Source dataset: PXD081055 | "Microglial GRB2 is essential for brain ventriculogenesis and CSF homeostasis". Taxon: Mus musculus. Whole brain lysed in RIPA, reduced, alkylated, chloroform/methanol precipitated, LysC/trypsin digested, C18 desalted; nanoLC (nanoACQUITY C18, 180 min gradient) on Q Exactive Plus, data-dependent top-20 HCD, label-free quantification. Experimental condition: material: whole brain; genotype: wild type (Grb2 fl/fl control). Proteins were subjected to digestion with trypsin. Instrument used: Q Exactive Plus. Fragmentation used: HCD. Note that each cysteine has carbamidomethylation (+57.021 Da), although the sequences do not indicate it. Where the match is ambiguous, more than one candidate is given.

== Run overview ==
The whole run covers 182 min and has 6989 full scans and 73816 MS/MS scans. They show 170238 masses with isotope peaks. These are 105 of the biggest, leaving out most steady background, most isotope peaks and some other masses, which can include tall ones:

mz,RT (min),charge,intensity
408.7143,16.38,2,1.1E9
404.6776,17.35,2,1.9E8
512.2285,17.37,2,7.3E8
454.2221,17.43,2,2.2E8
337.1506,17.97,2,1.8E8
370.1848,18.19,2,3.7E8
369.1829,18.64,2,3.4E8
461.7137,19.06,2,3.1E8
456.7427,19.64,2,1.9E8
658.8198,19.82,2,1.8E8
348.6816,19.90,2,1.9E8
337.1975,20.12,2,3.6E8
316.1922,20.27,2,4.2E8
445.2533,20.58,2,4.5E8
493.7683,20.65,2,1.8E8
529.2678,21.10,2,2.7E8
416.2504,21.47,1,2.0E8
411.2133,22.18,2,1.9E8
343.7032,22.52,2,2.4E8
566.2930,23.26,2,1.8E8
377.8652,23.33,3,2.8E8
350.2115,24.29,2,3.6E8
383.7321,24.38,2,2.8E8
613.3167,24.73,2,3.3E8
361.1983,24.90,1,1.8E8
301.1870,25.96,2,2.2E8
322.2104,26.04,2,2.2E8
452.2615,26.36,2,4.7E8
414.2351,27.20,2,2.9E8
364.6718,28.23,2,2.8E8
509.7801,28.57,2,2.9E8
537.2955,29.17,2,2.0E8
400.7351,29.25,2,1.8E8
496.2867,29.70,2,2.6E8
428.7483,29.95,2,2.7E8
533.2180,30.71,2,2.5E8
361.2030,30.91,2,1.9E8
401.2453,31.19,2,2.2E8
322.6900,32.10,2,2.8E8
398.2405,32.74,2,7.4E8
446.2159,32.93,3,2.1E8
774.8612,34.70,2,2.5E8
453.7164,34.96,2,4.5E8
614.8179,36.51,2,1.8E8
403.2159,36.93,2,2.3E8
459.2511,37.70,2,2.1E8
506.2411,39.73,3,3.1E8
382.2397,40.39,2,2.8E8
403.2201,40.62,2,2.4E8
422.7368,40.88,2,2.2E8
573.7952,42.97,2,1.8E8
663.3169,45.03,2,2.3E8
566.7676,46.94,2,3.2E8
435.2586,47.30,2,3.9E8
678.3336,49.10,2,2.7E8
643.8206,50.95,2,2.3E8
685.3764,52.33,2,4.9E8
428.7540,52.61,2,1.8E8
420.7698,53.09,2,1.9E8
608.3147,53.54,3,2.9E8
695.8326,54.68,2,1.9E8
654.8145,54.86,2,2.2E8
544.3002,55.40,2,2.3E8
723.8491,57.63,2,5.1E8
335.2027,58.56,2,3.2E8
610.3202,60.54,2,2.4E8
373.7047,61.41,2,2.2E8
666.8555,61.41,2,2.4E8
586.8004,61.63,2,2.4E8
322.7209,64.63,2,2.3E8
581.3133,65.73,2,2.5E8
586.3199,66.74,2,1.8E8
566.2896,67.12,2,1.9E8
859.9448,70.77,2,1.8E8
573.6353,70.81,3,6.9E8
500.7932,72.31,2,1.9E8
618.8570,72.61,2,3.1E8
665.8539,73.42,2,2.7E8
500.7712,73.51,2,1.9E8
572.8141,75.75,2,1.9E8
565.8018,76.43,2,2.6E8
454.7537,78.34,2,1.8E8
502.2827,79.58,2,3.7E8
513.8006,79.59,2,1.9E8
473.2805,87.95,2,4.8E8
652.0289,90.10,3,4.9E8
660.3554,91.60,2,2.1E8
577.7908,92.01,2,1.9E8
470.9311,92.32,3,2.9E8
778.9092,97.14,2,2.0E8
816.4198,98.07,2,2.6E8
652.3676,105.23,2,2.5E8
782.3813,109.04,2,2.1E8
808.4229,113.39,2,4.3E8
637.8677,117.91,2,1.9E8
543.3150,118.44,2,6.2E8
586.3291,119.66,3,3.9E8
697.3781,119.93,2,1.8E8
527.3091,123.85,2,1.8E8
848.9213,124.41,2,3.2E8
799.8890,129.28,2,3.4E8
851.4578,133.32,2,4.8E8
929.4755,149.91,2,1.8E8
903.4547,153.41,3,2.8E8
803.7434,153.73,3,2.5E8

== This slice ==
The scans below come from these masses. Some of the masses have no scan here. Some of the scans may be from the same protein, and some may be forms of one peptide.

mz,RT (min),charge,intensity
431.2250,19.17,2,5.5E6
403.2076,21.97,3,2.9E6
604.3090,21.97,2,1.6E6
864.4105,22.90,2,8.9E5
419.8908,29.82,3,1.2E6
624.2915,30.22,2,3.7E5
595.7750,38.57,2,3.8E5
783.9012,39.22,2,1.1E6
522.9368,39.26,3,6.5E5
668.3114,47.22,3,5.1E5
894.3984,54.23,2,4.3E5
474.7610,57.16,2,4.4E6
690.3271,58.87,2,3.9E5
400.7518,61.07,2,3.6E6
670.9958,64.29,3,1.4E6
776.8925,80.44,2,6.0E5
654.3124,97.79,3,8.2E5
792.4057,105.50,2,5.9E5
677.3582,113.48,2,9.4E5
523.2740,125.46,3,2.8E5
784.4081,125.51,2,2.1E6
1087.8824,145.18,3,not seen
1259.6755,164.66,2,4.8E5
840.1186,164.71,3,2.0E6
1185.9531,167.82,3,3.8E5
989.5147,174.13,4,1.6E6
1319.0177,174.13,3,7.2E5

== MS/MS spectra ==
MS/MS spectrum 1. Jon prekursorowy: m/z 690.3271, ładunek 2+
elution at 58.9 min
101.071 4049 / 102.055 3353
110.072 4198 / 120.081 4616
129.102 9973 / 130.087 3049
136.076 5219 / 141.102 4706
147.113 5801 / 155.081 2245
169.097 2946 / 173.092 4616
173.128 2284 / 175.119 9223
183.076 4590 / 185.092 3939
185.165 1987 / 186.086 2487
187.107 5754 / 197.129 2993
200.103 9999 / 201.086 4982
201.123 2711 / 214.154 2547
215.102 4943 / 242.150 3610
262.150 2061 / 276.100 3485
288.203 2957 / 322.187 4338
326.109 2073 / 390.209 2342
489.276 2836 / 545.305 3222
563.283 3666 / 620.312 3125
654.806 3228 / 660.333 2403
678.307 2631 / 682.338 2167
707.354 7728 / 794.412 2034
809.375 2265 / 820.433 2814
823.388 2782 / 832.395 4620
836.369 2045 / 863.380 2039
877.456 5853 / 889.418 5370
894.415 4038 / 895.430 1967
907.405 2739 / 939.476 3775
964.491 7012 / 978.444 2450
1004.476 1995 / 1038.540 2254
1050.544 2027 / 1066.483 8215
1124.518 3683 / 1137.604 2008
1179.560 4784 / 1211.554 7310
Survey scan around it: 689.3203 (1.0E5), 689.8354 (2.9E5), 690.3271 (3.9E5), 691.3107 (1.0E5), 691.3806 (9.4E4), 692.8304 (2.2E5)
Top hit: APSCSGLSMVSGAR
Match confidence: 99%
Other contenders: nothing close
From: Spastin (Spast, Q9QYY8)
Interpreted peaks:
y1: 175.119
y4: 390.209
y5: 489.276
y6: 620.312
y7: 707.354
y8: 820.433
y9: 877.456
y10: 964.491
y11: 1124.518
y12: 1211.554
y13 2+: 654.806
b2: 169.097
a2: 141.102

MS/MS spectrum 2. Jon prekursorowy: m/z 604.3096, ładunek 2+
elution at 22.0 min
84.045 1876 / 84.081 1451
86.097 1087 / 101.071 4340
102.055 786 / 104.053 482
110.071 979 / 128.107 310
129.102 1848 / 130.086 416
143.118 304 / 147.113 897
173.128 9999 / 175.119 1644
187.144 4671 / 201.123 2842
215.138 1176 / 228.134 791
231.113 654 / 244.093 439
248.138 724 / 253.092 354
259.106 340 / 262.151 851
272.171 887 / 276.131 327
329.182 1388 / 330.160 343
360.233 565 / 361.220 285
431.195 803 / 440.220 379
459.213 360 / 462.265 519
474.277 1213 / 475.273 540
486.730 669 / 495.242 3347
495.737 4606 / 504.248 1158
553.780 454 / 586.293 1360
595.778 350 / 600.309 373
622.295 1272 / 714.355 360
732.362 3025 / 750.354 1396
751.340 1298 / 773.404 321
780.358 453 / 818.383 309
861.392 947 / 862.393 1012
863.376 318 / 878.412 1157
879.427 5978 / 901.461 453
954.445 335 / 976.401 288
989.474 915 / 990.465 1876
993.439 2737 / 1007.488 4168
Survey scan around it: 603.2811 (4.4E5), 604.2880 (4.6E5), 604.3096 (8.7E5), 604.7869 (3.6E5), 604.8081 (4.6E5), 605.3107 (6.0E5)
Top hit: TVQFEENGRK
Match confidence: 99%
Other contenders: nothing close
From: T-complex protein 1 subunit gamma (Cct3, P80318)
Interpreted peaks:
y1: 147.113
y3: 360.233
y4: 474.277
y6: 732.362
y7: 879.427
y7 2+: 440.220
y8: 1007.488
y8 2+: 504.248
y9 2+: 553.780
b2: 201.123
b3: 329.182
y1-H2O: 129.102
y1-NH3: 130.086
y5-NH3: 586.293
y6-H2O: 714.355
y8-H2O: 989.474
y8-NH3: 990.465
y8-H2O 2+: 495.242
y8-NH3 2+: 495.737
a2: 173.128
int VQ: 228.134
int EN: 244.093
E-H2O immonium: 84.045
K-NH3 immonium: 84.081
Q immonium: 101.071
E immonium: 102.055

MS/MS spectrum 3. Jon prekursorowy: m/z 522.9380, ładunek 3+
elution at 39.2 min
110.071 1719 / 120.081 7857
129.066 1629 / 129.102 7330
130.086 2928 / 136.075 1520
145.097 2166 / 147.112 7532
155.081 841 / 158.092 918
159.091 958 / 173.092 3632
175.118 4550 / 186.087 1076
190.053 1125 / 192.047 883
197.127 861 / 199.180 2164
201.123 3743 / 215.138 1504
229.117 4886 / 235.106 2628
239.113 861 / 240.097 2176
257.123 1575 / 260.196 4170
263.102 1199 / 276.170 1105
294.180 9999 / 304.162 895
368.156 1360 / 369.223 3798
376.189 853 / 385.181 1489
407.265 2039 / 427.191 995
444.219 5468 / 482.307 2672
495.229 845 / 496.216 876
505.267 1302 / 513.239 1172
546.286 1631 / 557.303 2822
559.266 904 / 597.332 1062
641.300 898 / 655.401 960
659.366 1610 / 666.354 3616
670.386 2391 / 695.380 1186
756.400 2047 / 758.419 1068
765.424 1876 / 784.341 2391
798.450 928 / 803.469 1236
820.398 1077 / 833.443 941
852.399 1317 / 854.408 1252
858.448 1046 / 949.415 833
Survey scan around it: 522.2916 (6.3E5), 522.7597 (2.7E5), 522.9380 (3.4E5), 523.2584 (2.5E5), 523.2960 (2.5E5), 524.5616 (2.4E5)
Top hit: QQQQQQQILPGDR
Match confidence: 99%
Other contenders: nothing close
From: Misshapen-like kinase 1 (Mink1, Q9JM52)
Interpreted peaks:
y1: 175.118
y4: 444.219
y5: 557.303
y6: 670.386
y7: 798.450
b2: 257.123
b3: 385.181
b4: 513.239
b5: 641.300
y1-NH3: 158.092
y4-NH3: 427.191
b2-H2O: 239.113
b2-NH3: 240.097
b3-NH3: 368.156
b4-H2O: 495.229
b4-NH3: 496.216

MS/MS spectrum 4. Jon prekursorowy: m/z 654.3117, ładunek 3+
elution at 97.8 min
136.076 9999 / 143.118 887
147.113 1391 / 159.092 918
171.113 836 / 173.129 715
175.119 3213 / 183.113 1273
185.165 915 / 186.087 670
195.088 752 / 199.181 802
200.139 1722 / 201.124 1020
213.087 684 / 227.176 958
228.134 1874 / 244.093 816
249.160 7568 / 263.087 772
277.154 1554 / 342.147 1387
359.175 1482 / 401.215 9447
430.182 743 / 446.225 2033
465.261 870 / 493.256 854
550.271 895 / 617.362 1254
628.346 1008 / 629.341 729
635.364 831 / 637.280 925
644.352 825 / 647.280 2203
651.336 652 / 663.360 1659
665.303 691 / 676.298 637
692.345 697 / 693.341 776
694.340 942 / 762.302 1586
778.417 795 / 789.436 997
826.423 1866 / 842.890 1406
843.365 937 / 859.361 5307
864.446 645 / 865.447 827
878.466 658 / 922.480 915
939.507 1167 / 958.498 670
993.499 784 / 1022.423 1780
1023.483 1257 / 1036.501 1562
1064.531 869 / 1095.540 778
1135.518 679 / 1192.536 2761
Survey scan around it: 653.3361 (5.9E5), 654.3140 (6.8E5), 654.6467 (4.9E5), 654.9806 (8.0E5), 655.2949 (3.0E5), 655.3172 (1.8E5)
Top hit: YIANLGHGLYPDMDPER
Match confidence: 99%
Other contenders: nothing close
From: Uroporphyrinogen decarboxylase (Urod, P70697)
Interpreted peaks:
y1: 175.119
y3: 401.215
y5: 647.280
y6: 762.302
y7: 859.361
y7 2+: 430.182
y8: 1022.423
y9: 1135.518
y10: 1192.536
y11 2+: 665.303
y15 2+: 842.890
b2: 277.154
b8: 826.423
b9: 939.507
b9-NH3: 922.480
a2: 249.160
int LG-CO: 143.118
int LG: 171.113
int AN: 186.087
int GH: 195.088
int NL-CO: 200.139
int PD: 213.087
int NL: 228.134
Y immonium: 136.076

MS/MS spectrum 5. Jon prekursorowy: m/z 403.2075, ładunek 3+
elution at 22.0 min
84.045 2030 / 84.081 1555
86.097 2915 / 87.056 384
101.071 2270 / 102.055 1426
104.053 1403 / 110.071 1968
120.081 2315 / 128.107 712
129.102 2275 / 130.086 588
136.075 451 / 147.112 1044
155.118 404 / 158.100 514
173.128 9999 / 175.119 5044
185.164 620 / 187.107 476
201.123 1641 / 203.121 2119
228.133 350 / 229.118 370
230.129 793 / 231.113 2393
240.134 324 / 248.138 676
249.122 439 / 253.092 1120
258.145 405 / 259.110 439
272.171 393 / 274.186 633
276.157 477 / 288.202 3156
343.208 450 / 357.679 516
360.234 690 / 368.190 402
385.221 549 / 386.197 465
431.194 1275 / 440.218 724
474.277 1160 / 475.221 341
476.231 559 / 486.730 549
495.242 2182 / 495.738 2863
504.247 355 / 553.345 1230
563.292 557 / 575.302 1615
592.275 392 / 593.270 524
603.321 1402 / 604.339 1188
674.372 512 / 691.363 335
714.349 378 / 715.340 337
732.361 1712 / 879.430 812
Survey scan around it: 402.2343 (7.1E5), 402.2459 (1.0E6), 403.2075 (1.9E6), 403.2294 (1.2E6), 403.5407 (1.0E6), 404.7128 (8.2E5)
The same neutral mass as scan 2, at another charge and at about the same time. The peaks in common include scan 2's b2, y1, y3, y4, y6, y7, y7 2+ and y8 2+.
Top hit: TVQFEENGRK
Match confidence: 99%
Other contenders: nothing close
From: T-complex protein 1 subunit gamma (Cct3, P80318)
Interpreted peaks:
y1: 147.112
y3: 360.234
y4: 474.277
y5: 603.321
y6: 732.361
y7: 879.430
y7 2+: 440.218
y8 2+: 504.247
b2: 201.123
y1-H2O: 129.102
y1-NH3: 130.086
y3-NH3: 343.208
y6-H2O: 714.349
y6-NH3: 715.340
y6-H2O 2+: 357.679
y8-H2O 2+: 495.242
y8-NH3 2+: 495.738
a2: 173.128
E-H2O immonium: 84.045
K-NH3 immonium: 84.081
N immonium: 87.056
Q immonium: 101.071
E immonium: 102.055
F immonium: 120.081

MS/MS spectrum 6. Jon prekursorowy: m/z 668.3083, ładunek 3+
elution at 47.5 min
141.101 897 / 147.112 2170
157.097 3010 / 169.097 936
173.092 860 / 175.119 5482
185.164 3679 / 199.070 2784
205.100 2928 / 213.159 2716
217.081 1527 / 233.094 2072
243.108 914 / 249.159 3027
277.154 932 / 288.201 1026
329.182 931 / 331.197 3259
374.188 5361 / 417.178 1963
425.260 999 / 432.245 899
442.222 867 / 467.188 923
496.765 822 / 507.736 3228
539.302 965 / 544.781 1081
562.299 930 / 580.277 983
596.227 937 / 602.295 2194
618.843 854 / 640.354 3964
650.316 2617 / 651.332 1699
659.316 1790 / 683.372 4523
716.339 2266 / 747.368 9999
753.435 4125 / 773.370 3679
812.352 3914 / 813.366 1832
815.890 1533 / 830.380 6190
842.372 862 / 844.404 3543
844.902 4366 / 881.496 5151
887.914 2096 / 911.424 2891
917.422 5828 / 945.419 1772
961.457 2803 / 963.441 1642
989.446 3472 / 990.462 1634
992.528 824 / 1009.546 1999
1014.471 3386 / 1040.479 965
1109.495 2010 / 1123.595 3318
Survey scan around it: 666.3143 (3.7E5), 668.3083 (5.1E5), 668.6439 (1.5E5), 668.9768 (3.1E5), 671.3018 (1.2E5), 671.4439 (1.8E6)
Top hit: TMIVHDDVESEPAM[Oxidation]TPSK
Match confidence: 99%
Other contenders: nothing close
From: Mitogen-activated protein kinase kinase kinase kinase 4 (Map4k4, P97820)
Interpreted peaks:
y1: 147.112
y3: 331.197
y4: 432.245
y6: 650.316
y7: 747.368
y7 2+: 374.188
y9: 963.441
b2: 233.094
b7: 812.352
b8: 911.424
b9: 1040.479
y3-H2O 2+: 157.097
y7-CH4SO: 683.372
b10-H2O: 1109.495
a2: 205.100
int PAM[Oxidation]T: 417.178
int VHDD: 467.188
Probably co-isolated: VLNQQLTNHIR (2+), giving y1 175.119, b2 213.159, y2 288.201, y3 425.260, y4 539.302, y5 640.354, y6 753.435, y7 881.496, y8 1009.546, y9 1123.595

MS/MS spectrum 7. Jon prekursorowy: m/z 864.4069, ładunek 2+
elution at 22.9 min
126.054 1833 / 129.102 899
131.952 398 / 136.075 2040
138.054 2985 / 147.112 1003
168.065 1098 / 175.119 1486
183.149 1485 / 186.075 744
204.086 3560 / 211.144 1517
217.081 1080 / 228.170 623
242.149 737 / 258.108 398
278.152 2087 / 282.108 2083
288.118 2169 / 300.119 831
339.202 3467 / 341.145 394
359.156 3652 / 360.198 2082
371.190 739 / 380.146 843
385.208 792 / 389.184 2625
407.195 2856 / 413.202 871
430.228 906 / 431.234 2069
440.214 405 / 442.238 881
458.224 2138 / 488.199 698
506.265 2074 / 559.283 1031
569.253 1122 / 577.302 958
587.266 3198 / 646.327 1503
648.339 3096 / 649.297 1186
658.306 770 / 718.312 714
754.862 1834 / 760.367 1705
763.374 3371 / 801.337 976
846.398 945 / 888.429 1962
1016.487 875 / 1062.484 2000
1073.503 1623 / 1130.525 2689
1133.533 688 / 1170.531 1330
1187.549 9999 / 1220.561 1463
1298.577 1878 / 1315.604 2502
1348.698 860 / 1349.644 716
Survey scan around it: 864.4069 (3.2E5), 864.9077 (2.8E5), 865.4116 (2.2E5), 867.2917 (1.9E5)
Top hit: DSPLQGGGQQNSQAGQR
Match confidence: 99%
Other contenders: nothing close
From: Mitogen-activated protein kinase kinase kinase kinase 4 (Map4k4, P97820)
Interpreted peaks:
y1: 175.119
y3: 360.198
y4: 431.234
y6: 646.327
y7: 760.367
y8: 888.429
y9: 1016.487
y10: 1073.503
y11: 1130.525
y12: 1187.549
y13: 1315.604
y13 2+: 658.306
y15 2+: 763.374
b3: 300.119
b4: 413.202
y12-NH3: 1170.531
y13-NH3: 1298.577
y13-H2O 2+: 649.297
y15-NH3 2+: 754.862
b3-H2O: 282.108
a4: 385.208
int PLQ: 339.202

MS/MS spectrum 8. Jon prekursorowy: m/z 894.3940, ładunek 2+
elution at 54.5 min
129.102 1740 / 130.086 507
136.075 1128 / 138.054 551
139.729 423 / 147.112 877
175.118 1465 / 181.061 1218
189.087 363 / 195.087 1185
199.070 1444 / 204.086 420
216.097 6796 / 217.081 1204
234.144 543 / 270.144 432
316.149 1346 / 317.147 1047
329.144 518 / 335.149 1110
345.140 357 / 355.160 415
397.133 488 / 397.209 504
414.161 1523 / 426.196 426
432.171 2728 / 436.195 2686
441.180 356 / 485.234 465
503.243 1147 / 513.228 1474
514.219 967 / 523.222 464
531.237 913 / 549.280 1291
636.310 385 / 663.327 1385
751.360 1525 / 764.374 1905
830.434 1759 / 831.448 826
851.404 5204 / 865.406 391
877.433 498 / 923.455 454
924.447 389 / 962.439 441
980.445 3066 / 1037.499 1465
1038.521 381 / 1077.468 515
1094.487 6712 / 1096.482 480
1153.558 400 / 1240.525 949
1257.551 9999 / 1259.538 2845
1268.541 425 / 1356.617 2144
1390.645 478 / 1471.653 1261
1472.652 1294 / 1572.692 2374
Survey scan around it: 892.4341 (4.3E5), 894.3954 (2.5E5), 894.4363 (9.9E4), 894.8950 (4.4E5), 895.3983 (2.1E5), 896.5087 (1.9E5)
Top hit: SQTDVYNESTNLTCR
Match confidence: 99%
Other contenders: nothing close
From: Spastin (Spast, Q9QYY8)
Interpreted peaks:
y1: 175.118
y2: 335.149
y3: 436.195
y4: 549.280
y5: 663.327
y6: 764.374
y7: 851.404
y8: 980.445
y9: 1094.487
y10: 1257.551
y11: 1356.617
y12: 1471.653
y13: 1572.692
b2: 216.097
b3: 317.147
b4: 432.171
b5: 531.237
y8-H2O: 962.439
y9-NH3: 1077.468
y10-NH3: 1240.525
b2-NH3: 199.070
b4-H2O: 414.161
b5-H2O: 513.228
a5: 503.243
int ST: 189.087
int TD: 217.081
int TDV: 316.149
int QTD: 345.140
Y immonium: 136.075
y12 M+1: 1472.652
Probably co-isolated: HGAGAEISTVNPEQYSK (2+), giving y1 147.112, b2 195.087, y2 234.144, y3 397.209, b6 523.222, b7 636.310, y6 751.360, y7 865.406, b10 923.455, b11 1037.499

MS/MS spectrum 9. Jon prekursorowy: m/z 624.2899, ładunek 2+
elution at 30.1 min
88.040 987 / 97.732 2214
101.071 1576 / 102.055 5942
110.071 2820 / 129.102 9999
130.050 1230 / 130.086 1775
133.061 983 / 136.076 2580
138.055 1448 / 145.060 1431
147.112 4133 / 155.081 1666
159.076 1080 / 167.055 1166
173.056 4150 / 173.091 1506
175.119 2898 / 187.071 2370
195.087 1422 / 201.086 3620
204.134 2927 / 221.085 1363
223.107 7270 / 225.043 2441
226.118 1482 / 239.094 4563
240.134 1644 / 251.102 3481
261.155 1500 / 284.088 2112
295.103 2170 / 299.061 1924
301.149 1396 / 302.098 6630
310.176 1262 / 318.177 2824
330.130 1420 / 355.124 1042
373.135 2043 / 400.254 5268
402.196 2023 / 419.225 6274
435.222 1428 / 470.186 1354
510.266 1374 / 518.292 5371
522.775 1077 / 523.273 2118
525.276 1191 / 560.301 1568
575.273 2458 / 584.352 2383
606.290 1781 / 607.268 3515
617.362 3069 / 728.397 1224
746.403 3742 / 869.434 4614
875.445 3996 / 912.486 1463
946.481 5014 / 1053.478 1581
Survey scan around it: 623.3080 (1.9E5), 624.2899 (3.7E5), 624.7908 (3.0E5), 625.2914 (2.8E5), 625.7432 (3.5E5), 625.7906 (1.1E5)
Top hit: DGEAEEVVTNGK
Match confidence: 99%
Other contenders: nothing close
From: Protein-arginine deiminase type-2 (Padi2, Q08642)
Interpreted peaks:
y1: 147.112
y2: 204.134
y3: 318.177
y4: 419.225
y5: 518.292
y6: 617.362
y7: 746.403
y8: 875.445
y9: 946.481
b2: 173.056
b3: 302.098
b4: 373.135
y1-H2O: 129.102
y1-NH3: 130.086
y3-NH3: 301.149
y4-NH3: 402.196
y7-H2O: 728.397
b3-H2O: 284.088
b4-H2O: 355.124
a1: 88.040
a2: 145.060
int EAE: 330.130
E immonium: 102.055

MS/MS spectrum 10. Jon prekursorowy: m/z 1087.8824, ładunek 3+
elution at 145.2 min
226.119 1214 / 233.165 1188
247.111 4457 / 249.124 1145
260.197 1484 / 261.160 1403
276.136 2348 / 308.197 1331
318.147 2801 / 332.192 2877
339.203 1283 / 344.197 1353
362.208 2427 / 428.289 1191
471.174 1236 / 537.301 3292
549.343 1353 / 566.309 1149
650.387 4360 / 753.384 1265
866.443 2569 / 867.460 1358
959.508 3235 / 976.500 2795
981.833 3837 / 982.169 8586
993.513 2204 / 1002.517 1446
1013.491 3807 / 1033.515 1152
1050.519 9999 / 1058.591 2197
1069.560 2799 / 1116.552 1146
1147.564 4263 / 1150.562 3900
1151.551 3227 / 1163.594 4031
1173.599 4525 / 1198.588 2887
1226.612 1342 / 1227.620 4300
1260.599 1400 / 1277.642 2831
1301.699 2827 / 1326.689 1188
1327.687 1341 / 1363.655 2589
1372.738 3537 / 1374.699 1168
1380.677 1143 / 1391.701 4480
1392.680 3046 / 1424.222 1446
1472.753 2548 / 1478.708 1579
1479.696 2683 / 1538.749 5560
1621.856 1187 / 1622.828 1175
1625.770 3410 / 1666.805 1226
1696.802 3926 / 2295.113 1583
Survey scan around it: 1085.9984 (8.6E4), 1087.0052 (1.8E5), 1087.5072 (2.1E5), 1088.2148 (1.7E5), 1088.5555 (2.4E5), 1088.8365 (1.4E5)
Top hit: VM[Oxidation]APPLQITPQTATVAFDNVHFEYIEGQK with an M+1 precursor
Match confidence: 70%
Other contenders: VM[Oxidation]APPLQ[Deamidated]ITPQTATVAFDNVHFEYIEGQK (confidence 15%)
From: Iron-sulfur clusters transporter ABCB7, mitochondrial (Abcb7, Q61102)
Interpreted peaks (first sequence):
y3: 332.192
y8: 1013.491
y9: 1150.562
y11: 1363.655
y12: 1478.708
y13: 1625.770
y14: 1696.802
y20 2+: 1147.564
y26 3+: 981.833
b2: 247.111
b3: 318.147
b7: 753.384
b25-H2O 2+: 1391.701
int PPL: 308.197
int PLQ: 339.203
int PPLQIT: 650.387
y26 3+ M+1: 982.169

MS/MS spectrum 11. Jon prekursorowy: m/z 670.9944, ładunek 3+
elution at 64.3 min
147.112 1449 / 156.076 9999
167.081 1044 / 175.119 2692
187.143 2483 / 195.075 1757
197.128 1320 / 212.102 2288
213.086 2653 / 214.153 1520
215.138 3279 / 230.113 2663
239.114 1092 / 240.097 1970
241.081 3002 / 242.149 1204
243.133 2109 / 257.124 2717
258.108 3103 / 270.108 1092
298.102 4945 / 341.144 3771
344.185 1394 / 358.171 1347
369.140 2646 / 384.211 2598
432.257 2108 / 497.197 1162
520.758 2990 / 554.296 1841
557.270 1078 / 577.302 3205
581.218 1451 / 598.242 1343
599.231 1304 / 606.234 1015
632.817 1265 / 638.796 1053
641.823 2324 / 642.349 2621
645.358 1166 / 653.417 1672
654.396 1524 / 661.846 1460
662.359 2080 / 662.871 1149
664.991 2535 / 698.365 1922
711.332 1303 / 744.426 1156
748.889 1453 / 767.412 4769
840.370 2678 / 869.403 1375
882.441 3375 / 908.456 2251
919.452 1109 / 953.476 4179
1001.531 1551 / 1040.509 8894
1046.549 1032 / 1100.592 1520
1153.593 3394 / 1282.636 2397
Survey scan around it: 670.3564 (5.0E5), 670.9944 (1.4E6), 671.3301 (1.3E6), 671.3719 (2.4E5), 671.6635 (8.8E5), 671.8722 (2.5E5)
Top hit: QEGAETLELSADGRPVTTH
Match confidence: 99%
Other contenders: nothing close
From: Vesicular glutamate transporter 1 (Slc17a7, Q3TXX4)
Interpreted peaks:
y1: 156.076
y2: 257.124
y3: 358.171
y5: 554.296
y7: 767.412
y7 2+: 384.211
y8: 882.441
y9: 953.476
y10: 1040.509
y10 2+: 520.758
y11: 1153.593
y11 2+: 577.302
y12: 1282.636
y12 2+: 641.823
y13 2+: 698.365
y14 2+: 748.889
b2: 258.108
y2-H2O: 239.114
y12-H2O 2+: 632.817
b2-H2O: 240.097
b2-NH3: 241.081
b3-NH3: 298.102
b4-NH3: 369.140
b5-H2O: 497.197
b6-H2O: 598.242
b6-NH3: 599.231
b7-H2O: 711.332
b8-H2O: 840.370
b18-H2O 2+: 919.452
a2: 230.113
precursor-H2O 3+: 664.991
int TL-CO: 187.143
int PV: 197.128
int TL: 215.138
int LE: 243.133

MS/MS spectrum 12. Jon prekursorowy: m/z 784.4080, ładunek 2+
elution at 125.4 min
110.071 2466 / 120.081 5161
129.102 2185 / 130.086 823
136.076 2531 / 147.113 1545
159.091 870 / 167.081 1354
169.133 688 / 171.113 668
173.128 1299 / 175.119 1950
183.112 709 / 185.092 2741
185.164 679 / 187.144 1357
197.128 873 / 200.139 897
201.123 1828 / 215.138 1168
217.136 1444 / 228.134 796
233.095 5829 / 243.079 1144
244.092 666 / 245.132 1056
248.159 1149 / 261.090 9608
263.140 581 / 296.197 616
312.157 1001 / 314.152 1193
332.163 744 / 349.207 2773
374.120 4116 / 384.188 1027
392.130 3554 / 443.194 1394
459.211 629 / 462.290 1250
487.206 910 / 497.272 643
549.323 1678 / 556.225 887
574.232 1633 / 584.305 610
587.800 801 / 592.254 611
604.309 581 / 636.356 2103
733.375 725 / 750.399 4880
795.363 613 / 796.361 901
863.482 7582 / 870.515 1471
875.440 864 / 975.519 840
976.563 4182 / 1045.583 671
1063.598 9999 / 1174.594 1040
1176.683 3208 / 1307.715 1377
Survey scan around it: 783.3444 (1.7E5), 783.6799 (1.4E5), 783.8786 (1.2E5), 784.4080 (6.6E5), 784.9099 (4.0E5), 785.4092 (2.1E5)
Top hit: EMMLSIINSSITTK
Match confidence: 99%
Other contenders: nothing close
From: T-complex protein 1 subunit gamma (Cct3, P80318)
Interpreted peaks:
y1: 147.113
y2: 248.159
y3: 349.207
y4: 462.290
y5: 549.323
y6: 636.356
y7: 750.399
y8: 863.482
y9: 976.563
y10: 1063.598
y11: 1176.683
y12: 1307.715
b2: 261.090
b3: 392.130
y1-H2O: 129.102
y1-NH3: 130.086
y7-NH3: 733.375
y10-H2O: 1045.583
b2-H2O: 243.079
b3-H2O: 374.120
b4-H2O: 487.206
b5-H2O: 574.232
a2: 233.095
int LS-CO: 173.128
int LS-H2O: 183.112
int IT-CO: 187.144
int IT-H2O: 197.128
int IN-CO: 200.139
int LS: 201.123
int IT: 215.138
int ML-CO: 217.136
int IN: 228.134
int ML: 245.132
int MLS-H2O: 314.152
int MLS: 332.163

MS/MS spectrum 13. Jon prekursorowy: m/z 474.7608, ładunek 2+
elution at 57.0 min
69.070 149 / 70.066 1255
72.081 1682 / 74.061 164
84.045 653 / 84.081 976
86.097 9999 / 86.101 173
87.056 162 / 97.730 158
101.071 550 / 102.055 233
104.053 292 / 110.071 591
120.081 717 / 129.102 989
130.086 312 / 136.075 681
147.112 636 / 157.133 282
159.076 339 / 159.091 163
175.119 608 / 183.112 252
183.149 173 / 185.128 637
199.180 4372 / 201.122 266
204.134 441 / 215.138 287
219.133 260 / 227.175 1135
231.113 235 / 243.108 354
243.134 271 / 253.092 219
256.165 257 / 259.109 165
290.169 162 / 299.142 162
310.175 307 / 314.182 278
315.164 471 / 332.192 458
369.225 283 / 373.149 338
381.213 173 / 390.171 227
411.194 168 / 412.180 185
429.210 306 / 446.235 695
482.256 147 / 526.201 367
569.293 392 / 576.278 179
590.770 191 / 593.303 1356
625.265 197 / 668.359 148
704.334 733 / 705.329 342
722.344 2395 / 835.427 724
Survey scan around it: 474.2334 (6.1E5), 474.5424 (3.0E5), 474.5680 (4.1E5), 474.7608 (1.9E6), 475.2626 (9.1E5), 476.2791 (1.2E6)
Top hit: LLEFNQGK
Match confidence: 99%
Other contenders: nothing close
From: Glycine--tRNA ligase (Gars1, Q9CZD3)
Interpreted peaks:
y1: 147.112
y2: 204.134
y3: 332.192
y4: 446.235
y5: 593.303
y6: 722.344
y7: 835.427
b2: 227.175
y1-H2O: 129.102
y1-NH3: 130.086
y3-H2O: 314.182
y3-NH3: 315.164
y4-NH3: 429.210
y5-NH3: 576.278
y6-H2O: 704.334
a2: 199.180
int LE-CO: 215.138
int NQ: 243.108
int LE: 243.134
E-H2O immonium: 84.045
K-NH3 immonium: 84.081
L/I immonium: 86.097
N immonium: 87.056
Q immonium: 101.071
E immonium: 102.055
F immonium: 120.081

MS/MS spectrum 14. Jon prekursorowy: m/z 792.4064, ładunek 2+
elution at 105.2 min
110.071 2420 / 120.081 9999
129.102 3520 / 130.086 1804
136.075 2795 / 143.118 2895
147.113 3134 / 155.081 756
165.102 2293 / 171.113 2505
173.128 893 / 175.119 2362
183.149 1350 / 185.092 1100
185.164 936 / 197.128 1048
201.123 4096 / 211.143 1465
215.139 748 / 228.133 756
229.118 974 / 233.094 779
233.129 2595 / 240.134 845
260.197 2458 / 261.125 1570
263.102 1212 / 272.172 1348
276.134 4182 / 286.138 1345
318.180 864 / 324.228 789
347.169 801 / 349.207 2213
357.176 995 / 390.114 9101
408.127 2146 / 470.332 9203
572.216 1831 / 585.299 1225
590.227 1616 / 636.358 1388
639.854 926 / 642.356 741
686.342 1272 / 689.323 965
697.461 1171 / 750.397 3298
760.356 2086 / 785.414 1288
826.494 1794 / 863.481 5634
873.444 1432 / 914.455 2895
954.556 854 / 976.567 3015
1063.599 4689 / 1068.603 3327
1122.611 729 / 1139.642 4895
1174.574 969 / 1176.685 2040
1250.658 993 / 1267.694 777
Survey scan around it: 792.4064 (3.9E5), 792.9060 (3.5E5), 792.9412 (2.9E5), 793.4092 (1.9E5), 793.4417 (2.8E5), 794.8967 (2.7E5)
Against scan 12, the neutral mass is about 16.00 Da heavier. Recurring here: scan 12's y1, y3, y6, y7, y8, y9, y10 and y11. Moved by the same mass: that scan's b3 to 408.127.
Top hit: EMM[Oxidation]LSIINSSITTK
Match confidence: 90%
Other contenders: EM[Oxidation]MLSIINSSITTK (confidence 5%)
The fragments leave the site open.
From: T-complex protein 1 subunit gamma (Cct3, P80318)
Interpreted peaks (first sequence):
y1: 147.113
y3: 349.207
y6: 636.358
y7: 750.397
y8: 863.481
y9: 976.567
y10: 1063.599
y11: 1176.685
b3: 408.127
y1-H2O: 129.102
y1-NH3: 130.086
b3-H2O: 390.114
b5-H2O: 590.227
a2: 233.094

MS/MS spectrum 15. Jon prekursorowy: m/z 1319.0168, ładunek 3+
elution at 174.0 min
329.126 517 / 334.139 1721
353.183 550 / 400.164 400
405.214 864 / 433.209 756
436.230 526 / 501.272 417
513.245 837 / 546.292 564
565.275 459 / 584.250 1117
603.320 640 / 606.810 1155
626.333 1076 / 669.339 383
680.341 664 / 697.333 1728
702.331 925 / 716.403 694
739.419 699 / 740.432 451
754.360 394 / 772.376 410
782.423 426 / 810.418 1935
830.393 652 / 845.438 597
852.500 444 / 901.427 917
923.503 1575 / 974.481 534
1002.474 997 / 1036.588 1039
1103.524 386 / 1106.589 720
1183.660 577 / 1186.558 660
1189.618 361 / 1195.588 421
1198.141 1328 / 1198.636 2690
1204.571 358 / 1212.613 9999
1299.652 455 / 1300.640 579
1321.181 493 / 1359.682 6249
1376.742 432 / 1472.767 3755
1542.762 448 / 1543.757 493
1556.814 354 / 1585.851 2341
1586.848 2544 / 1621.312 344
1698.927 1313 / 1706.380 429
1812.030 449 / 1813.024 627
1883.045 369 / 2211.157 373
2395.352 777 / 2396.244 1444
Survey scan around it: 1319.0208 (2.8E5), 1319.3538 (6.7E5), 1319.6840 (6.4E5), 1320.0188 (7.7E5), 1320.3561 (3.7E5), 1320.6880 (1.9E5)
Top hit: FADVLGLEEETLGSVPSPACALLLLFPLTAQHENFR
Match confidence: 99%
Other contenders: nothing close
From: Ubiquitin carboxyl-terminal hydrolase isozyme L1 (Uchl1, Q9R0P9)
Interpreted peaks:
y3: 436.230
y4: 565.275
y5: 702.331
y6: 830.393
y7: 901.427
y8: 1002.474
y10: 1212.613
y10 2+: 606.810
y11: 1359.682
y11 2+: 680.341
y12: 1472.767
y13: 1585.851
y14: 1698.927
y15: 1812.030
y16: 1883.045
y19: 2211.157
y21 2+: 1198.141
b3: 334.139
b4: 433.209
b5: 546.292
b6: 603.320
b7: 716.403
b8: 845.438
b9: 974.481
b10: 1103.524
b11: 1204.571
y10-NH3: 1195.588
y21-NH3 2+: 1189.618
b11-H2O: 1186.558
b12-H2O: 1299.652
b15-H2O: 1542.762
a4: 405.214
int PAC: 329.126
int PSPA: 353.183
int PACA: 400.164
int PSPACA: 584.250
int PACALL: 626.333
y21 2+ M+1: 1198.636
b15-H2O M+1: 1543.757
y13 M+1: 1586.848
y15 M+1: 1813.024

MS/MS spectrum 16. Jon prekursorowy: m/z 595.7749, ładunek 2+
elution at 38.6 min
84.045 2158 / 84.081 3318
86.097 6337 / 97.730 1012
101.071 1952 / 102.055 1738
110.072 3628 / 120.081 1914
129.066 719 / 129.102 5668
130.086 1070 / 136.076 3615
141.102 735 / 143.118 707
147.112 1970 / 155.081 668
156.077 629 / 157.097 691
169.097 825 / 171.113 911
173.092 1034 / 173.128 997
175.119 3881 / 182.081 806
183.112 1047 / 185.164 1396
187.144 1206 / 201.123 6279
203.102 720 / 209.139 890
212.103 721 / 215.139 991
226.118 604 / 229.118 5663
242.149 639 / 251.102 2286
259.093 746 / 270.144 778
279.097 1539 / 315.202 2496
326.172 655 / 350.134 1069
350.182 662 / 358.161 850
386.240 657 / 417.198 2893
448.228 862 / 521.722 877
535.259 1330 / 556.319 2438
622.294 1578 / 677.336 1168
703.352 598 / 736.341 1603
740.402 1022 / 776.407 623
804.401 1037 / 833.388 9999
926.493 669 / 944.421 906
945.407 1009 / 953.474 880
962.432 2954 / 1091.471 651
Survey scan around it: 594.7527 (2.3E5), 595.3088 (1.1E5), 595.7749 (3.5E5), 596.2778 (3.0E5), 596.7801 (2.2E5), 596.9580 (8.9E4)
Top hit: VEEPNSSSWR
Match confidence: 99%
Other contenders: nothing close
From: BAI1-associated protein 3 (Baiap3, Q80TT2)
Interpreted peaks:
y1: 175.119
y3: 448.228
y4: 535.259
y5: 622.294
y6: 736.341
y7: 833.388
y7 2+: 417.198
y8: 962.432
y9: 1091.471
b2: 229.118
b3: 358.161
y8-H2O: 944.421
y8-NH3: 945.407
a2: 201.123
E-H2O immonium: 84.045
E immonium: 102.055

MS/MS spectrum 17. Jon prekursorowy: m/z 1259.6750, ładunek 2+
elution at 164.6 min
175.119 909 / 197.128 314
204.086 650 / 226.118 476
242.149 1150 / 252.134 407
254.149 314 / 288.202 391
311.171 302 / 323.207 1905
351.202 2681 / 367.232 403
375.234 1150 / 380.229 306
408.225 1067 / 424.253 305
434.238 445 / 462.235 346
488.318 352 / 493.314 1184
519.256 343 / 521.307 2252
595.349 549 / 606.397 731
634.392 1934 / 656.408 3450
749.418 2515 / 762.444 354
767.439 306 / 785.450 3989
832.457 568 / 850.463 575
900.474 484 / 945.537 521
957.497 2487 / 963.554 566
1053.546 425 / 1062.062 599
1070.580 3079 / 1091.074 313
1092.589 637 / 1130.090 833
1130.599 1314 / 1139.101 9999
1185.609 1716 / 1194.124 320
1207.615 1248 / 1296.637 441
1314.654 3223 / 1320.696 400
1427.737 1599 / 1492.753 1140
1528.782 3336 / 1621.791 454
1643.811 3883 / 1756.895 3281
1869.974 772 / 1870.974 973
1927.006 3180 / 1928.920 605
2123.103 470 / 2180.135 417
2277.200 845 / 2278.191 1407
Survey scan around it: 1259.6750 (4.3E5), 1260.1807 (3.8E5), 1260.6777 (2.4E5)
Top hit: LQPGPVGLLDTIEDLGDEPALSLR
Match confidence: 99%
Other contenders: nothing close
From: Receptor expression-enhancing protein 2 (Reep2, Q8VCD6)
Interpreted peaks:
y1: 175.119
y2: 288.202
y3: 375.234
y4: 488.318
y6: 656.408
y7: 785.450
y8: 900.474
y9: 957.497
y10: 1070.580
y11: 1185.609
y12: 1314.654
y13: 1427.737
y14: 1528.782
y15: 1643.811
y16: 1756.895
y17: 1869.974
y18: 1927.006
y20: 2123.103
y20 2+: 1062.062
y21: 2180.135
y22: 2277.200
y22 2+: 1139.101
b2: 242.149
b8: 762.444
y7-H2O: 767.439
y10-NH3: 1053.546
y12-H2O: 1296.637
y22-H2O 2+: 1130.090
y23-H2O 2+: 1194.124
int PV: 197.128
int QP: 226.118
int PGP: 252.134
int GPV: 254.149
int GPVG: 311.171
int PGPV: 351.202
int PVGL: 367.232
int PGPVG: 408.225
int PGPVGL: 521.307
y22-H2O 2+ M+1: 1130.599
y17 M+1: 1870.974
y22 M+1: 2278.191

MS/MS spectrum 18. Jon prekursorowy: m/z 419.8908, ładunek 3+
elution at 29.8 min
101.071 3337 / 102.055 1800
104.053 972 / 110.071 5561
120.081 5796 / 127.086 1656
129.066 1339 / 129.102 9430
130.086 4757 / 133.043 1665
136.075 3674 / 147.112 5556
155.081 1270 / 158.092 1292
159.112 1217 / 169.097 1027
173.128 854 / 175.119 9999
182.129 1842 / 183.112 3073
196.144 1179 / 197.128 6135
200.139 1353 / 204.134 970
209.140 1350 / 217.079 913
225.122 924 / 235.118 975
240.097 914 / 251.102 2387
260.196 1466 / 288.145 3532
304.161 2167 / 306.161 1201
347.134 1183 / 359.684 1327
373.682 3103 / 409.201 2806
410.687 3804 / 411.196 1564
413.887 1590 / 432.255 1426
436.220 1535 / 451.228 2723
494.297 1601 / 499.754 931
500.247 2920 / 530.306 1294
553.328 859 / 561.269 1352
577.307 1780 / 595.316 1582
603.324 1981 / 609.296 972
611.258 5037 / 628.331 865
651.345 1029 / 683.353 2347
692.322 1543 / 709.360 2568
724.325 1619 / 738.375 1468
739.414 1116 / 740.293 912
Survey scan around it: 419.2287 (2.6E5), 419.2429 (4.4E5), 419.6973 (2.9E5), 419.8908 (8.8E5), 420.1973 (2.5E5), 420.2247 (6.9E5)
Top hit: QLQQEHAYLK
Match confidence: 90%
Other contenders: nothing close
From: Misshapen-like kinase 1 (Mink1, Q9JM52)
Interpreted peaks:
y1: 147.112
y2: 260.196
y4: 494.297
y1-H2O: 129.102
y1-NH3: 130.086
y7-NH3 2+: 436.220
y8-H2O 2+: 499.754
y8-NH3 2+: 500.247
b2-NH3: 225.122
b5-H2O: 609.296
b6-H2O 2+: 373.682
b7-H2O 2+: 409.201
a1: 101.071
precursor-H2O 3+: 413.887
E immonium: 102.055
H immonium: 110.071
Y immonium: 136.075

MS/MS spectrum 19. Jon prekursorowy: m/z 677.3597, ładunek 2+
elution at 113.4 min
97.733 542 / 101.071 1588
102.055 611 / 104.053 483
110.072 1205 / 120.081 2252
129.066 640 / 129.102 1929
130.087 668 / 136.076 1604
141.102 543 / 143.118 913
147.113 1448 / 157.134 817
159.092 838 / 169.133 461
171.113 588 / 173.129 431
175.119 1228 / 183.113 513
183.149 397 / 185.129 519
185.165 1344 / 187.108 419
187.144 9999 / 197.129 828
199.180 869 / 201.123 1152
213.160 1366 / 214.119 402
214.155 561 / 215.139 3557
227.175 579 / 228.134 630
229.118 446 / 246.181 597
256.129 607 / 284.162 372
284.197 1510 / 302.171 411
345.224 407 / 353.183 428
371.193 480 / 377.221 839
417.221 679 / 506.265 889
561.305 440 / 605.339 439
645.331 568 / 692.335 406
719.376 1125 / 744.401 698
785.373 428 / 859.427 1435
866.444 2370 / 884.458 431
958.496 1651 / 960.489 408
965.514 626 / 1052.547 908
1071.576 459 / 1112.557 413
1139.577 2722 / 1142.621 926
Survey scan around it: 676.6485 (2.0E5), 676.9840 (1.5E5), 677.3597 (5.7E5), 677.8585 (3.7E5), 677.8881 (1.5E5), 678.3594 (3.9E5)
Top hit: TLSSVFNVEMVK
Match confidence: 99%
Other contenders: nothing close
From: ATP synthase mitochondrial F1 complex assembly factor 1 (Atpaf1, Q811I0)
Interpreted peaks:
y1: 147.113
y2: 246.181
y3: 377.221
y4: 506.265
y5: 605.339
y6: 719.376
y7: 866.444
y8: 965.514
y9: 1052.547
y10: 1139.577
b2: 215.139
b3: 302.171
y1-H2O: 129.102
y1-NH3: 130.087
b2-H2O: 197.129
b3-H2O: 284.162
b4-H2O: 371.193
a2: 187.144
int LS-CO: 173.129
int LS-H2O: 183.113
int SV: 187.108
int LS: 201.123
int NV: 214.119
int VE: 229.118
E immonium: 102.055
M immonium: 104.053
F immonium: 120.081
Probably co-isolated: LVAIVDVIDQNR (2+), giving y1 175.119, b2 213.160, b3 284.197, y3 417.221, y5 645.331, y6 744.401, y7 859.427, y8 958.496, y9 1071.576, y10 1142.621

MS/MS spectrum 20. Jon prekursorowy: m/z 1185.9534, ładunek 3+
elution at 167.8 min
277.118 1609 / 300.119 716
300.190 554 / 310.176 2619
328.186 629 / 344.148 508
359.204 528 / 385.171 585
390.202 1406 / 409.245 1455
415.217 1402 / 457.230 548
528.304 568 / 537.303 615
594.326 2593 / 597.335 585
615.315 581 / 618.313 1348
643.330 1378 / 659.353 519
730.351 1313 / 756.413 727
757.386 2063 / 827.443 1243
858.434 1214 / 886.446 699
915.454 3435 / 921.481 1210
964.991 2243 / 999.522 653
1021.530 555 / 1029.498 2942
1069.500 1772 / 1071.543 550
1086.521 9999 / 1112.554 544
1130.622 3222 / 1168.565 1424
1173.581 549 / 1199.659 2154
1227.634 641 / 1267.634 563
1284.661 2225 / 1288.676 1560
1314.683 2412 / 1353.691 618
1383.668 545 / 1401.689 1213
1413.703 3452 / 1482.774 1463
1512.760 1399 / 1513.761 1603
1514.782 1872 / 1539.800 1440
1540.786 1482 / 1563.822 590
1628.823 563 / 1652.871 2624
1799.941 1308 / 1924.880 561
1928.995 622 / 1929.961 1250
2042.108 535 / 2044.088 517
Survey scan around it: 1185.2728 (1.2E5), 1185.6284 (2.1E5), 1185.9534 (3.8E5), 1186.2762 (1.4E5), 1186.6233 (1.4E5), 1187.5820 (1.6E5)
Top hit: SLVDIDLSSLRDPAGIFELVEVVGNGTYGQVYK with an M+2 precursor
Match confidence: 99%
Other contenders: nothing close
From: Mitogen-activated protein kinase kinase kinase kinase 4 (Map4k4, P97820)
Interpreted peaks:
y2: 310.176
y3: 409.245
y4: 537.303
y5: 594.326
y6: 757.386
y7: 858.434
y8: 915.454
y9: 1029.498
y10: 1086.521
y12: 1284.661
y13: 1413.703
y14: 1512.760
y28 2+: 1513.761
b3: 300.190
b4: 415.217
b5: 528.304
b6: 643.330
b7: 756.413
b11: 1199.659
b12: 1314.683
b14: 1482.774
b15: 1539.800
b16: 1652.871
b17: 1799.941
b18: 1928.995
b18 2+: 964.991
b19: 2042.108
b19 2+: 1021.530
y10-NH3: 1069.500
y11-NH3: 1168.565
y12-NH3: 1267.634
y18-NH3 2+: 999.522
int FE: 277.118
int LVD: 328.186
int DID: 344.148
int IFE: 390.202
int DIDL: 457.230
int PAGIFE: 615.315

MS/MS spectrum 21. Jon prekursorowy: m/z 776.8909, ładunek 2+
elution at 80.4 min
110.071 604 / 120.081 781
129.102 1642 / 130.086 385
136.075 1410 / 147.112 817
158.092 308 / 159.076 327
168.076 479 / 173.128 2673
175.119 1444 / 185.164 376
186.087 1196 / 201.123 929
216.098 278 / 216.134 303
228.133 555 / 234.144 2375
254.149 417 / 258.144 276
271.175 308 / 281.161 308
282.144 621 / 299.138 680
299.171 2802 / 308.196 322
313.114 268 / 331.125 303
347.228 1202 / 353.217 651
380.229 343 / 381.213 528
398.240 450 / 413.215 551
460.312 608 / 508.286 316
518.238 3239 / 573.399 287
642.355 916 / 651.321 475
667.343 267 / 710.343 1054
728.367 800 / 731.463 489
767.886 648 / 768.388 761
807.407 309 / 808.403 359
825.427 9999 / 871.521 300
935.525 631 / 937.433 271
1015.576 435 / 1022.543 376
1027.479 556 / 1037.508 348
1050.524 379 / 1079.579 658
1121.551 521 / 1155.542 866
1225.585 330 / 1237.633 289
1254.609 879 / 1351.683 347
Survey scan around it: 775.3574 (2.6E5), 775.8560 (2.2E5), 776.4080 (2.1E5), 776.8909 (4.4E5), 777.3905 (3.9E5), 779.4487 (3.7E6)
Top hit: QGIVQSDPPIPMDR
Match confidence: 99%
Other contenders: nothing close
From: ADP-ribosylation factor-binding protein GGA3 (Gga3, Q8BMI3)
Interpreted peaks:
y1: 175.119
y4: 518.238
y7 2+: 413.215
y9: 1027.479
y10: 1155.542
y11: 1254.609
b2: 186.087
b3: 299.171
b4: 398.240
b7: 728.367
y7-NH3: 808.403
b2-H2O: 168.076
b3-H2O: 281.161
b3-NH3: 282.144
b4-H2O: 380.229
b4-NH3: 381.213
b5-H2O: 508.286
b7-H2O: 710.343
b8-H2O: 807.407
a2: 158.092
a3: 271.175
precursor-H2O 2+: 767.886
precursor-NH3 2+: 768.388
int QS: 216.098
int VQ: 228.133
int PPI: 308.196
int QSD-H2O: 313.114
int QSD: 331.125

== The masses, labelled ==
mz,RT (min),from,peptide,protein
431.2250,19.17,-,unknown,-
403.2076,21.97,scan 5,TVQFEENGRK,Cct3
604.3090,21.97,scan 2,TVQFEENGRK,Cct3
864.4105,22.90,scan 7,DSPLQGGGQQNSQAGQR,Map4k4
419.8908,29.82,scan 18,QLQQEHAYLK,Mink1
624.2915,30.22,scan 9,DGEAEEVVTNGK,Padi2
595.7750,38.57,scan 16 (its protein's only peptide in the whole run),VEEPNSSSWR,Baiap3 (rests on one peptide)
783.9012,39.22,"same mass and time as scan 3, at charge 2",QQQQQQQILPGDR,Mink1
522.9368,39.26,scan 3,QQQQQQQILPGDR,Mink1
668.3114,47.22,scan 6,TMIVHDDVESEPAM[Oxidation]TPSK,Map4k4
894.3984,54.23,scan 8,SQTDVYNESTNLTCR,Spast
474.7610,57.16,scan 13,LLEFNQGK,Gars1
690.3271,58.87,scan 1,APSCSGLSMVSGAR,Spast
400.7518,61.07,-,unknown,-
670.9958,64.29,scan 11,QEGAETLELSADGRPVTTH,Slc17a7
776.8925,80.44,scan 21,QGIVQSDPPIPMDR,Gga3
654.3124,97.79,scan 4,YIANLGHGLYPDMDPER,Urod
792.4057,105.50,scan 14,EMM[Oxidation]LSIINSSITTK (site uncertain),Cct3
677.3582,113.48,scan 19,TLSSVFNVEMVK,Atpaf1
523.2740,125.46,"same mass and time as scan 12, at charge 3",EMMLSIINSSITTK,Cct3
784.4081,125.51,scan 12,EMMLSIINSSITTK,Cct3
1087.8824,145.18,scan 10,VM[Oxidation]APPLQITPQTATVAFDNVHFEYIEGQK with an M+1 precursor (modification uncertain),Abcb7
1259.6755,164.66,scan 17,LQPGPVGLLDTIEDLGDEPALSLR,Reep2
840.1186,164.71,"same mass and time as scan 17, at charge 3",LQPGPVGLLDTIEDLGDEPALSLR,Reep2
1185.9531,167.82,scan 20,SLVDIDLSSLRDPAGIFELVEVVGNGTYGQVYK with an M+2 precursor,Map4k4
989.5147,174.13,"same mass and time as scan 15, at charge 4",FADVLGLEEETLGSVPSPACALLLLFPLTAQHENFR,Uchl1
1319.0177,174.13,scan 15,FADVLGLEEETLGSVPSPACALLLLFPLTAQHENFR,Uchl1

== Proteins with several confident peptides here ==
- Scans 1 and 8: 2 peptides of Spastin (Spast, Q9QYY8). These scans cover residues 205-219 and 264-277 of its 614 residues.
- Scans 2, 5, 12 and 14: 2 peptides of T-complex protein 1 subunit gamma (Cct3, P80318). These scans cover residues 150-163 and 182-191 of its 545 residues.
- Scans 3 and 18: 2 peptides of Misshapen-like kinase 1 (Mink1, Q9JM52). These scans cover residues 468-477 and 491-503 of its 1308 residues.
- Scans 6, 7 and 20: 3 peptides of Mitogen-activated protein kinase kinase kinase kinase 4 (Map4k4, P97820). These scans cover residues 9-41, 628-644 and 808-825 of its 1233 residues.